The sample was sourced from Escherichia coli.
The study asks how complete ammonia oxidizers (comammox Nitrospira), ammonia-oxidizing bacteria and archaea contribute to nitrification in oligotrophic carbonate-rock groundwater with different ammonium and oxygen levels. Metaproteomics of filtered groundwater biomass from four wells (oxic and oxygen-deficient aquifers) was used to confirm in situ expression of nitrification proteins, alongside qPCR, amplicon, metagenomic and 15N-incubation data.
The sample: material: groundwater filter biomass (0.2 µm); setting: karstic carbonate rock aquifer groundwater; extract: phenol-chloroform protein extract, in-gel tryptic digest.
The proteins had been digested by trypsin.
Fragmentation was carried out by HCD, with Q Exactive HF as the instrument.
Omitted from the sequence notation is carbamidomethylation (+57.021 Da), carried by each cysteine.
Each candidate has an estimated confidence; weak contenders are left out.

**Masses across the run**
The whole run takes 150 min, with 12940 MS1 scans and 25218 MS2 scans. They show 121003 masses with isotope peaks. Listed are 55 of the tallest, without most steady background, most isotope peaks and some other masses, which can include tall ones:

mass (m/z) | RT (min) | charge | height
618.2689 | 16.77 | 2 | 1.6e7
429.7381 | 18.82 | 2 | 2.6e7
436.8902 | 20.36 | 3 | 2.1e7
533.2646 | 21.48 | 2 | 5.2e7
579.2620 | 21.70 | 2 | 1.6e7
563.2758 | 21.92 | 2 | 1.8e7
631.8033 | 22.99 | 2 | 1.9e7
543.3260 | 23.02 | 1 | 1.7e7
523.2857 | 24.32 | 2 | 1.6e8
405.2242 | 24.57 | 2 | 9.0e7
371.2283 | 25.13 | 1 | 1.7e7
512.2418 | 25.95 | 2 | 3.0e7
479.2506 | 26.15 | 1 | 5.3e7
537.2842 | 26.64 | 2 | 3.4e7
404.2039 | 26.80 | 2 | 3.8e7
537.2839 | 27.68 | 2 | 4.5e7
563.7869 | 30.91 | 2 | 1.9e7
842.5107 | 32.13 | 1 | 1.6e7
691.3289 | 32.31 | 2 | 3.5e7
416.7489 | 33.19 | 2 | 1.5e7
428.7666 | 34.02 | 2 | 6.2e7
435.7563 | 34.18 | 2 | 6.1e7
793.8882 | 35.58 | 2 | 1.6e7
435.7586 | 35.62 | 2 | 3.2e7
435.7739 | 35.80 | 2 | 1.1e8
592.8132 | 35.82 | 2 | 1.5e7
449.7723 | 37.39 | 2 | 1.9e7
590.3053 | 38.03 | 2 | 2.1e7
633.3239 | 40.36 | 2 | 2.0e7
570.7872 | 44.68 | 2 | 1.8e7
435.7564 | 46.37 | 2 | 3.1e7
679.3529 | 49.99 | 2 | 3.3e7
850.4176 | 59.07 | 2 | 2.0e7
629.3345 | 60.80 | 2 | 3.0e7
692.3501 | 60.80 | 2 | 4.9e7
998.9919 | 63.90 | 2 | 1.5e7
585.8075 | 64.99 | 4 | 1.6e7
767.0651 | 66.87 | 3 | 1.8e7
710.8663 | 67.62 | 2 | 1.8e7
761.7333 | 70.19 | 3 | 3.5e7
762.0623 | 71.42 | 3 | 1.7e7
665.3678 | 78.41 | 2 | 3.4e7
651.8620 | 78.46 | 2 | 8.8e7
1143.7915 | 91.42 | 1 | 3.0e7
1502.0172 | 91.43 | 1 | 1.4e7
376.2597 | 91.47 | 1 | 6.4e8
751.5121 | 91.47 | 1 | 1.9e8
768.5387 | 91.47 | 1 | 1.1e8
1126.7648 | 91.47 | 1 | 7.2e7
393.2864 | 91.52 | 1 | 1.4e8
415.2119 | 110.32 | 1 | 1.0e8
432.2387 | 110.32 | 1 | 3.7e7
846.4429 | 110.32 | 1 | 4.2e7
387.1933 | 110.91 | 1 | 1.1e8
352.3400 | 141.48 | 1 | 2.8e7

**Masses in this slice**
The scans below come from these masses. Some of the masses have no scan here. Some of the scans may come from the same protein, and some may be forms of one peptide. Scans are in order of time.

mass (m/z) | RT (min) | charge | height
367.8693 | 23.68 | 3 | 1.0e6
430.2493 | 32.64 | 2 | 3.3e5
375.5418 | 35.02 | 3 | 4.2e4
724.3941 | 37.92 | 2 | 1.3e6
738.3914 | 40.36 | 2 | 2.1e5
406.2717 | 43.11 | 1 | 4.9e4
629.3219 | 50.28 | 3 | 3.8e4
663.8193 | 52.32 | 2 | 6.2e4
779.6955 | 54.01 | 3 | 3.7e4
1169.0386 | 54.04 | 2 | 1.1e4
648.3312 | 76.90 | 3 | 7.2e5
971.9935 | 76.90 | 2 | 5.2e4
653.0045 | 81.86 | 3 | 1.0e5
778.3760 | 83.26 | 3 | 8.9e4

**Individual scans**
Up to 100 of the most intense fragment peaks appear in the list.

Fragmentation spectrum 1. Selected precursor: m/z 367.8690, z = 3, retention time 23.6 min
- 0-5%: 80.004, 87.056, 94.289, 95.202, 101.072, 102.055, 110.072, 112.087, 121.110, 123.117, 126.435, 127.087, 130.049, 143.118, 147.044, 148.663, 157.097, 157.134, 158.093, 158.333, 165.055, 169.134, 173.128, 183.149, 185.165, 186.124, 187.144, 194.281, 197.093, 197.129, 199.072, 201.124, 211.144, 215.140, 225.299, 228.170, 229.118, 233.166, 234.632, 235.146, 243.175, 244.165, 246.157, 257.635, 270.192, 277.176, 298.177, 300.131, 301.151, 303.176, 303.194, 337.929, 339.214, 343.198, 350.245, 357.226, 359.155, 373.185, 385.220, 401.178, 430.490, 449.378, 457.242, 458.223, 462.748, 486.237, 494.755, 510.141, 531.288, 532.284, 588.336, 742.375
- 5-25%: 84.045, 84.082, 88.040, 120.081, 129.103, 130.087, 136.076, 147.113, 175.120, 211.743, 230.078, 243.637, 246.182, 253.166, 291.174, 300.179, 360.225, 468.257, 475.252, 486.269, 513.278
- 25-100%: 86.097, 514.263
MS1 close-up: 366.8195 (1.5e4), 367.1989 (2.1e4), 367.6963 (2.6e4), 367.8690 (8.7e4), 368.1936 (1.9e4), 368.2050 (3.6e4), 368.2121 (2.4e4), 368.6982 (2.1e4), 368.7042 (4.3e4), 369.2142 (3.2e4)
Best hit: LRS[+27.9949]EIDNVK
Conf.: 80%
Not ruled out: something unlisted - 20%
Peak identities: [(84.045, "E-H2O immonium"), (84.082, "K-NH3 immonium"), (86.097, "L/I immonium"), (87.056, "N immonium"), (88.040, "D immonium"), (102.055, "E immonium"), (112.087, "R-NH3 immonium"), (127.087, "b_2-NH3 2+"), (129.103, "y_1-H2O"), (130.087, "y_1-NH3"), (147.113, "y_1"), (201.124, "internal-ID-CO"), (228.170, "y_2-H2O"), (229.118, "internal-ID"), (230.078, "internal-DN"), (246.182, "y_2"), (253.166, "b_2-NH3"), (257.635, "b_4 2+"), (270.192, "b_2"), (343.198, "y_3-NH3"), (357.226, "a_3"), (360.225, "y_3"), (385.220, "b_3"), (401.178, "internal-RS[+27.9949]E"), (457.242, "y_4-H2O"), (458.223, "y_4-NH3"), (475.252, "y_4"), (486.269, "a_4"), (494.755, "y_8 2+"), (514.263, "b_4"), (588.336, "y_5"), (742.375, "b_6")]

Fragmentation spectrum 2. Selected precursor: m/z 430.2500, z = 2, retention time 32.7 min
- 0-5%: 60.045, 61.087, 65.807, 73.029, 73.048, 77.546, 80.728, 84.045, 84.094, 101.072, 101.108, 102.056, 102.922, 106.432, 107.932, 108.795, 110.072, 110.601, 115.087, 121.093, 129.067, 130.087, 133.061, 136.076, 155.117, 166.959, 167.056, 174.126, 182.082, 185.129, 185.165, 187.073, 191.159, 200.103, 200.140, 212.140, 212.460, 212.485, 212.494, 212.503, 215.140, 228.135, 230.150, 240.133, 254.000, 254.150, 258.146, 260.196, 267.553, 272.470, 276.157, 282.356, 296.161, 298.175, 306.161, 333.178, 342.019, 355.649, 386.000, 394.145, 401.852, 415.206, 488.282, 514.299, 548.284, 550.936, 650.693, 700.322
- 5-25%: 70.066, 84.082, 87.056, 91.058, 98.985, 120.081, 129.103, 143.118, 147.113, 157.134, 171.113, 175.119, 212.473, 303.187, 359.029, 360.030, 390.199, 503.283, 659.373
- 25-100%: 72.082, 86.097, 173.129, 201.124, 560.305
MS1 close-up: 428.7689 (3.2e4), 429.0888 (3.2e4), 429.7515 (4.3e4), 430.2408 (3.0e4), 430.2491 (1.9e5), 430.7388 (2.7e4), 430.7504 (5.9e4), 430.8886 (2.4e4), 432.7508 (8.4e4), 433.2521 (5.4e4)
Best hit: SLVGLGGT[+27.9949]K
Conf.: 90%
Peak identities: [(60.045, "a_1"), (72.082, "V immonium"), (84.082, "K-NH3 immonium"), (86.097, "L/I immonium"), (101.108, "K immonium"), (129.103, "y_1-H2O"), (130.087, "y_1-NH3"), (143.118, "internal-GL-CO"), (147.113, "y_1"), (171.113, "internal-GL"), (173.129, "a_2"), (187.073, "internal-GT[+27.9949]"), (201.124, "b_2"), (228.135, "internal-GLG"), (258.146, "y_2-H2O"), (276.157, "y_2"), (333.178, "y_3"), (390.199, "y_4"), (503.283, "y_5"), (560.305, "y_6"), (659.373, "y_7")]

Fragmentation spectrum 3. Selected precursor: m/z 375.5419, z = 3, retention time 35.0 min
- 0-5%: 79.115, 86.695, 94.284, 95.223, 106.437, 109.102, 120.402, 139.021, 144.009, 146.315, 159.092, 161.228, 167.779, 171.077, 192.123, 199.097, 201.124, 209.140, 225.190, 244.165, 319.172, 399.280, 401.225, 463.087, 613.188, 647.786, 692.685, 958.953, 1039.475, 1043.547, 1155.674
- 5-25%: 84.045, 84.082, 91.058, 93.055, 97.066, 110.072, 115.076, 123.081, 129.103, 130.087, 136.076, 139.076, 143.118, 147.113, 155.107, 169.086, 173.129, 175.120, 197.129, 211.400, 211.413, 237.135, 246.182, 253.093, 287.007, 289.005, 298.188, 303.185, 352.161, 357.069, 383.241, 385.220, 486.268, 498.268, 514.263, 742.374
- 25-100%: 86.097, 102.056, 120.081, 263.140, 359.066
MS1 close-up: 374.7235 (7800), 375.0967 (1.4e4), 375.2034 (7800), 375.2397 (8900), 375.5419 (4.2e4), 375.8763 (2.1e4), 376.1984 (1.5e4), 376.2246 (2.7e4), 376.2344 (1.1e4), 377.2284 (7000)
Best hit: [+27.9949]-LRSEIDHVK
Conf.: 80%
Not ruled out: something unlisted - 20%
Peak identities: [(84.045, "E-H2O immonium"), (84.082, "K-NH3 immonium"), (86.097, "L/I immonium"), (102.056, "E immonium"), (110.072, "H immonium"), (129.103, "y_1-H2O"), (130.087, "y_1-NH3"), (147.113, "y_1"), (192.123, "y_3 2+"), (246.182, "y_2"), (298.188, "b_2"), (352.161, "internal-DHV"), (383.241, "y_3"), (385.220, "b_3"), (486.268, "a_4"), (498.268, "y_4"), (514.263, "b_4"), (742.374, "b_6")]

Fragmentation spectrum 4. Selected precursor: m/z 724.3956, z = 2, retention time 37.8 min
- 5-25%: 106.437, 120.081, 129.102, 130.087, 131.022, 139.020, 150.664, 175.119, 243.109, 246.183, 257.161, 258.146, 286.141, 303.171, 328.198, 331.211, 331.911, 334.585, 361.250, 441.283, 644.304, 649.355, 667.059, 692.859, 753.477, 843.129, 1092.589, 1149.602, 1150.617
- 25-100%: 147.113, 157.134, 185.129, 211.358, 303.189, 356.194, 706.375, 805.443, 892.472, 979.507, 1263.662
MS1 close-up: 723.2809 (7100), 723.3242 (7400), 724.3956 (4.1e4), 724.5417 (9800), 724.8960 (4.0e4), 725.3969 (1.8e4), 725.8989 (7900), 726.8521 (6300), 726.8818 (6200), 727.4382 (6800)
Best hit: AIGGGLSSVGGGSSTIK
Conf.: 99%
Peak identities: [(129.102, "y_1-H2O"), (130.087, "y_1-NH3"), (147.113, "y_1"), (157.134, "a_2"), (185.129, "b_2"), (258.146, "internal-GLS"), (328.198, "a_5"), (356.194, "b_5"), (361.250, "y_3"), (649.355, "y_7"), (706.375, "y_8"), (805.443, "y_9"), (892.472, "y_10"), (979.507, "y_11"), (1092.589, "y_12"), (1149.602, "y_13"), (1263.662, "y_15")]

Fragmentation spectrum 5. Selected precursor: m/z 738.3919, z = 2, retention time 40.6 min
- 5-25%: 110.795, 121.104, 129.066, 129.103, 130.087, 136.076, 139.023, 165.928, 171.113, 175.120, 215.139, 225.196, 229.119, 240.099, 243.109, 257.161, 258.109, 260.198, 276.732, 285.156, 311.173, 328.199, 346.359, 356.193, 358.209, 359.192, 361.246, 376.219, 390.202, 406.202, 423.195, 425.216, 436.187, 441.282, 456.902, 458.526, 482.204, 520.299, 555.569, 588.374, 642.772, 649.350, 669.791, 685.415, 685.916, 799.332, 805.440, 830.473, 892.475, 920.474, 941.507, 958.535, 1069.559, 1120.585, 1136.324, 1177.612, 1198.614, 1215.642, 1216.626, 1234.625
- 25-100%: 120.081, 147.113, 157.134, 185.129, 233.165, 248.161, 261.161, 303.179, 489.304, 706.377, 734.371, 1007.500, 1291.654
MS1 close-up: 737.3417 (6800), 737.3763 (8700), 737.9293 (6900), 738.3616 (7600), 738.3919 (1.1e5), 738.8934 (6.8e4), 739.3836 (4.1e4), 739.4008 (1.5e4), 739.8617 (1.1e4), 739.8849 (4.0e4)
Against scan 4, this peptide measures about 27.99 Da heavier. Shared peaks include that scan's b_2, b_5, y_1, y_3, y_7, y_8, y_9 and y_10. Shifted by that mass: that scan's y_11 to 1007.500, y_12 to 1120.585, y_13 to 1177.612, y_15 to 1291.654.
Best hit: AIGGGLS[+27.9949]SVGGGSSTIK
Conf.: 60%
Not ruled out: AIGGGLSS[+27.9949]VGGGSSTIK - 30%
These differ only in where the modification sits.
Peak identities (first sequence): [(129.103, "y_1-H2O"), (130.087, "y_1-NH3"), (147.113, "y_1"), (157.134, "a_2"), (185.129, "b_2"), (260.198, "y_2"), (285.156, "internal-IGGG"), (328.199, "a_5"), (356.193, "b_5"), (361.246, "y_3"), (649.350, "y_7"), (706.377, "y_8"), (805.440, "y_9"), (892.475, "y_10"), (1007.500, "y_11"), (1120.585, "y_12"), (1177.612, "y_13"), (1216.626, "y_14-H2O"), (1234.625, "y_14"), (1291.654, "y_15")]

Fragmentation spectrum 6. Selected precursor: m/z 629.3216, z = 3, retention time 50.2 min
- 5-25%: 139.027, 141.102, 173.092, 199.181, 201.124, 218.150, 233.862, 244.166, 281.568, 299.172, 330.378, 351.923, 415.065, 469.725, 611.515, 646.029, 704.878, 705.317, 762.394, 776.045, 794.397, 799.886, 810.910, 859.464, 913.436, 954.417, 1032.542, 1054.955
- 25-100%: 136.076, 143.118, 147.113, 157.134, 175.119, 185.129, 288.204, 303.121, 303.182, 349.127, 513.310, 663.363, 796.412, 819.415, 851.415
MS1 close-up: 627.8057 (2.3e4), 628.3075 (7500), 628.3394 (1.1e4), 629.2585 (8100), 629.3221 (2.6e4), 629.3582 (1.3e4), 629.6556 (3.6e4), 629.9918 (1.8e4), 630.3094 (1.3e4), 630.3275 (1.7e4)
Best hit: ALNS[+27.9949]M[+15.9949]GQDLERPLELR
Conf.: 40%
Not ruled out: something unlisted - 60%
Peak identities: [(157.134, "a_2"), (175.119, "y_1"), (185.129, "b_2"), (288.204, "y_2"), (299.172, "b_3"), (513.310, "y_8 2+"), (663.363, "y_11 2+"), (762.394, "y_13-CH4SO 2+"), (794.397, "y_13 2+"), (799.886, "b_14 2+"), (819.415, "y_14-CH4SO 2+"), (851.415, "y_14 2+")]

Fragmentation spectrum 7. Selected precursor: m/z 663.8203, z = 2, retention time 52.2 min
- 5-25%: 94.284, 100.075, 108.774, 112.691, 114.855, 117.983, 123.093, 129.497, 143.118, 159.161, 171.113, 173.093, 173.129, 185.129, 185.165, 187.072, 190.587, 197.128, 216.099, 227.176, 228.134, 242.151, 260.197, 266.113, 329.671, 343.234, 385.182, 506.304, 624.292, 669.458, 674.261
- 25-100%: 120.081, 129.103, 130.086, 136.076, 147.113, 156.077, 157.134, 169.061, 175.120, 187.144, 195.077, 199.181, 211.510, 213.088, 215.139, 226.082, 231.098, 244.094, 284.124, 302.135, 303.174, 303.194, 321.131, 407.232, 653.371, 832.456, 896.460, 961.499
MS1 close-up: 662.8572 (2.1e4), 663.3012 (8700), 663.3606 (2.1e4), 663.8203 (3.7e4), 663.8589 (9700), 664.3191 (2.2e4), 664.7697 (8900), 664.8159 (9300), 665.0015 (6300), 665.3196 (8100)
Best hit: [+27.9949]-TTAENEFVM[+15.9949]LK
Conf.: 85%
Not ruled out: something unlisted - 15%
Peak identities: [(120.081, "F immonium"), (129.103, "y_1-H2O"), (130.086, "y_1-NH3"), (147.113, "y_1"), (213.088, "b_2-H2O"), (231.098, "b_2"), (260.197, "y_2"), (284.124, "b_3-H2O"), (302.135, "b_3"), (343.234, "y_3-CH4SO"), (407.232, "y_3"), (506.304, "y_4"), (653.371, "y_5"), (674.261, "b_6"), (832.456, "y_7-CH4SO"), (896.460, "y_7"), (961.499, "y_8-CH4SO")]

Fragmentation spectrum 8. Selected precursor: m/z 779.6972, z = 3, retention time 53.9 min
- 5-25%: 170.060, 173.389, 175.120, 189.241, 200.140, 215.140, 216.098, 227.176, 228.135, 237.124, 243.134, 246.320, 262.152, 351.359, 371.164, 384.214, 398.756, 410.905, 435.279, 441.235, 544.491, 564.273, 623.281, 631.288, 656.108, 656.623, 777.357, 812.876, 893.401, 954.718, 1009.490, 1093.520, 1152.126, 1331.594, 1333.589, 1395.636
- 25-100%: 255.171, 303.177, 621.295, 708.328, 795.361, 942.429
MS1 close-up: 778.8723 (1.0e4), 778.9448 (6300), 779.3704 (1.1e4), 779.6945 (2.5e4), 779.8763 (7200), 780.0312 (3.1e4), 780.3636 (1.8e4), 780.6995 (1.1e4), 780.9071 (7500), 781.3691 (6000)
Best hit: [+27.9949]-LLEGEDAHLSSSQFSSGSQSSR
Conf.: 85%
Not ruled out: something unlisted - 15%
Peak identities: [(175.120, "y_1"), (215.140, "internal-LE-CO"), (216.098, "internal-SQ"), (227.176, "a_2"), (243.134, "internal-LE"), (255.171, "b_2"), (262.152, "y_2"), (384.214, "b_3"), (441.235, "b_4"), (564.273, "y_5"), (621.295, "y_6"), (708.328, "y_7"), (777.357, "y_8-H2O"), (795.361, "y_8"), (893.401, "b_8"), (942.429, "y_9"), (1093.520, "b_10"), (1331.594, "y_13"), (1395.636, "b_13")]

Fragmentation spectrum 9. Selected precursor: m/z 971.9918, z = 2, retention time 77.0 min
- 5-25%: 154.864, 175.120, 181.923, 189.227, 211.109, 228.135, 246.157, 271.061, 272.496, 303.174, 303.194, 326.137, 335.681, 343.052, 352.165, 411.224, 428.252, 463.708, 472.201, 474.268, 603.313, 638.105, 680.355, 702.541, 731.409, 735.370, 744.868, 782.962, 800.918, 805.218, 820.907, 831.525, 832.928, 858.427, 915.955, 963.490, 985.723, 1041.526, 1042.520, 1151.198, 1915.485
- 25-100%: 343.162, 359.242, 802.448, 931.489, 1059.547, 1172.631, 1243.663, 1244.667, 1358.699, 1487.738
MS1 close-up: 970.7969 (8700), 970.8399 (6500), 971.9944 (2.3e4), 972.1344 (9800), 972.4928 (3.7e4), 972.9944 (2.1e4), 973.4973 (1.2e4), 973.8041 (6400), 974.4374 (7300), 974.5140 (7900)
Best hit: LNDLEDALQQ[+0.9840]AKEDLAR
Conf.: 99%
Peak identities: [(175.120, "y_1"), (211.109, "b_2-NH3"), (228.135, "b_2"), (246.157, "y_2"), (326.137, "b_3-NH3"), (343.162, "b_3"), (359.242, "y_3"), (474.268, "y_4"), (603.313, "y_5"), (731.409, "y_6"), (735.370, "b_13 2+"), (800.918, "y_14 2+"), (802.448, "y_7"), (858.427, "y_15 2+"), (931.489, "y_8"), (963.490, "precursor-NH3 2+"), (1042.520, "y_9-NH3"), (1059.547, "y_9"), (1172.631, "y_10"), (1243.663, "y_11"), (1244.667, "y_11 13C"), (1358.699, "y_12"), (1487.738, "y_13")]

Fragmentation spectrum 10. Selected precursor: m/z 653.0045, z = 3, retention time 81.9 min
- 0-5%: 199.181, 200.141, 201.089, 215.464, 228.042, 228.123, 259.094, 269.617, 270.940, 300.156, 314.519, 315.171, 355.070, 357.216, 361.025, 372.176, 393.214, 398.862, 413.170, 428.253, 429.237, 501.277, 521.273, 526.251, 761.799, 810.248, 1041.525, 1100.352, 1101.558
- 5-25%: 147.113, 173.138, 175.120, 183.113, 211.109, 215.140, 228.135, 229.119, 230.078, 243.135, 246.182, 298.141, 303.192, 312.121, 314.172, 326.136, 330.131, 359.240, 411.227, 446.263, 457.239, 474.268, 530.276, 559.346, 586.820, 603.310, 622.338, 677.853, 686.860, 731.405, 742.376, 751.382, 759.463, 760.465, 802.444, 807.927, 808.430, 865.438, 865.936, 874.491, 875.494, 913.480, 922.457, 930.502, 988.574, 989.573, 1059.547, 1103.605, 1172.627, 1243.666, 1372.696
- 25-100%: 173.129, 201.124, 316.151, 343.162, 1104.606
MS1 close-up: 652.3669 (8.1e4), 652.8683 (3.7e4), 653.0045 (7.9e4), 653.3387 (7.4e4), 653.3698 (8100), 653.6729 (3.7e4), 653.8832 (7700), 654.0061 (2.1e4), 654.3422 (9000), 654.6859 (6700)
Best hit: LNDLEEALQ[+0.9840]QAKEDLAR
Conf.: 99%
Peak identities: [(175.120, "y_1"), (200.141, "a_2"), (211.109, "b_2-NH3"), (228.135, "b_2"), (300.156, "internal-DLA"), (312.121, "internal-EEA-H2O"), (314.172, "internal-EAL"), (315.171, "a_3"), (326.136, "b_3-NH3"), (330.131, "internal-EEA"), (343.162, "b_3"), (359.240, "y_3"), (372.176, "internal-LEE"), (393.214, "y_7-NH3 2+"), (457.239, "y_4-NH3"), (474.268, "y_4"), (521.273, "y_9-H2O 2+"), (530.276, "y_9 2+"), (586.820, "y_10 2+"), (603.310, "y_5"), (622.338, "y_11 2+"), (677.853, "b_12 2+"), (686.860, "y_12 2+"), (731.405, "y_6"), (742.376, "b_13 2+"), (751.382, "y_13 2+"), (802.444, "y_7"), (807.927, "y_14 2+"), (808.430, "y_14 2+ 13C"), (865.438, "y_15 2+"), (865.936, "y_15 2+ 13C"), (913.480, "y_8-NH3"), (922.457, "y_16 2+"), (930.502, "y_8"), (1041.525, "y_9-H2O"), (1059.547, "y_9"), (1172.627, "y_10"), (1243.666, "y_11")]

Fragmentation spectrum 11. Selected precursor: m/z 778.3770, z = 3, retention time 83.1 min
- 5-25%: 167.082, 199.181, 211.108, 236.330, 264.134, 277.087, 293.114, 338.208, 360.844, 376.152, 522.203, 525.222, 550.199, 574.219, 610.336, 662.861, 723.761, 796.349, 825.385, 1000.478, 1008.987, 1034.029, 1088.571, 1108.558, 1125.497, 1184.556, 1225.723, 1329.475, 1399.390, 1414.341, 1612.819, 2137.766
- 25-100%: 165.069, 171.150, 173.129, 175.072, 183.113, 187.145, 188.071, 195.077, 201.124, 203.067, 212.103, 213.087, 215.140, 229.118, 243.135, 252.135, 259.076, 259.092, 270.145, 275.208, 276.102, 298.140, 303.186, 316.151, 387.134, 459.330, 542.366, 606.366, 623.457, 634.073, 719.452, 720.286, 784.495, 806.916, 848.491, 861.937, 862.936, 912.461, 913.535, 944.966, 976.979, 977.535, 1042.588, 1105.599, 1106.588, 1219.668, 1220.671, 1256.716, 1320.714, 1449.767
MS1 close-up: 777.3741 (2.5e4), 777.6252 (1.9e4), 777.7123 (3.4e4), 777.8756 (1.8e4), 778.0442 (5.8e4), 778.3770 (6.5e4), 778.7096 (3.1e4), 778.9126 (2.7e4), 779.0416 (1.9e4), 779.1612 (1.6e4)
Best hit: not identified

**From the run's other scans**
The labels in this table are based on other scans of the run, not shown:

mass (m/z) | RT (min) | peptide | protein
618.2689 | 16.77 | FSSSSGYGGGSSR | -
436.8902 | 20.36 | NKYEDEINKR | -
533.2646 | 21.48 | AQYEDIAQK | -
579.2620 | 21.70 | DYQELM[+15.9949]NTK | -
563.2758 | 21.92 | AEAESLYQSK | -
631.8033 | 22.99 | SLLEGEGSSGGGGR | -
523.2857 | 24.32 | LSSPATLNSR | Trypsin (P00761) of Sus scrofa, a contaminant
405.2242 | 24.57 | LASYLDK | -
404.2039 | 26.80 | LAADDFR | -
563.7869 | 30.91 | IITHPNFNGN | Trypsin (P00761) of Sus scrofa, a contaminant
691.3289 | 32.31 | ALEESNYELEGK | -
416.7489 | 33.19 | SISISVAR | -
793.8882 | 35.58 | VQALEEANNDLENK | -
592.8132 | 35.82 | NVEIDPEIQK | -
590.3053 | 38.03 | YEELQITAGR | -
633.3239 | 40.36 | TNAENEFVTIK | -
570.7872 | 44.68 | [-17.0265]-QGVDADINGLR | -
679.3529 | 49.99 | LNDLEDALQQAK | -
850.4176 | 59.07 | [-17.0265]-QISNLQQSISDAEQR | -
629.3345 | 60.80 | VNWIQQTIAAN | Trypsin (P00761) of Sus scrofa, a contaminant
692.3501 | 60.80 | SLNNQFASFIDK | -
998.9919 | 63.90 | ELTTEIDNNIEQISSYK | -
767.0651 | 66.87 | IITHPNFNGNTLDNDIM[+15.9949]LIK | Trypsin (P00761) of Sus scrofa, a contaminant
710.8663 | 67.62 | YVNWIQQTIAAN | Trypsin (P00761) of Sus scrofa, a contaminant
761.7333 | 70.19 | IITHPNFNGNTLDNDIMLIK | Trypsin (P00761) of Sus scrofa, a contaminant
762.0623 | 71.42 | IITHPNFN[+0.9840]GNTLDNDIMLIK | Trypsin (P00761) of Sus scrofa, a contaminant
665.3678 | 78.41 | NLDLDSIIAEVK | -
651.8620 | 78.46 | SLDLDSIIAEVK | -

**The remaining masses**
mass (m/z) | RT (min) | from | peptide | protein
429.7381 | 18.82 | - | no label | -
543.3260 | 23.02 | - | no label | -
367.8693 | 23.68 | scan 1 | LRS[+27.9949]EIDNVK (uncertain) | -
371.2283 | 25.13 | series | probably a PEG-type polymer or detergent, in a series 44.026 Da apart in neutral mass | -
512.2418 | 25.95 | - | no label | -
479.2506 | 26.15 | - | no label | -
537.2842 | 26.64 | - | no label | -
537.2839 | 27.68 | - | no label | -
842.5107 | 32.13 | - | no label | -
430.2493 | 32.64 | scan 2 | SLVGLGGT[+27.9949]K | -
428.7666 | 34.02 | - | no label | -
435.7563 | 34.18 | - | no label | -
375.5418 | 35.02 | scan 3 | [+27.9949]-LRSEIDHVK (uncertain) | -
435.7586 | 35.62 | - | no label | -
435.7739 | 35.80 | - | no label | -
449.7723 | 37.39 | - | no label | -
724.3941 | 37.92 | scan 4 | AIGGGLSSVGGGSSTIK | -
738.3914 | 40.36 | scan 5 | AIGGGLS[+27.9949]SVGGGSSTIK (site uncertain) | -
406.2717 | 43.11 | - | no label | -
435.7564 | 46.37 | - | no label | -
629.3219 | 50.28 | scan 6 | ALNS[+27.9949]M[+15.9949]GQDLERPLELR (only a guess) | -
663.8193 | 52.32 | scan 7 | [+27.9949]-TTAENEFVM[+15.9949]LK | -
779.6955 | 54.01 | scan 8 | [+27.9949]-LLEGEDAHLSSSQFSSGSQSSR | -
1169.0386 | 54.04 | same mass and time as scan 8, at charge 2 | [+27.9949]-LLEGEDAHLSSSQFSSGSQSSR | -
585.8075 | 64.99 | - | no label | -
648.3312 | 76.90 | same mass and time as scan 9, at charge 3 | LNDLEDALQQ[+0.9840]AKEDLAR | -
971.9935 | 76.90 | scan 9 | LNDLEDALQQ[+0.9840]AKEDLAR | -
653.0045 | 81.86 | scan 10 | LNDLEEALQ[+0.9840]QAKEDLAR | -
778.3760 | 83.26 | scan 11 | no label | -
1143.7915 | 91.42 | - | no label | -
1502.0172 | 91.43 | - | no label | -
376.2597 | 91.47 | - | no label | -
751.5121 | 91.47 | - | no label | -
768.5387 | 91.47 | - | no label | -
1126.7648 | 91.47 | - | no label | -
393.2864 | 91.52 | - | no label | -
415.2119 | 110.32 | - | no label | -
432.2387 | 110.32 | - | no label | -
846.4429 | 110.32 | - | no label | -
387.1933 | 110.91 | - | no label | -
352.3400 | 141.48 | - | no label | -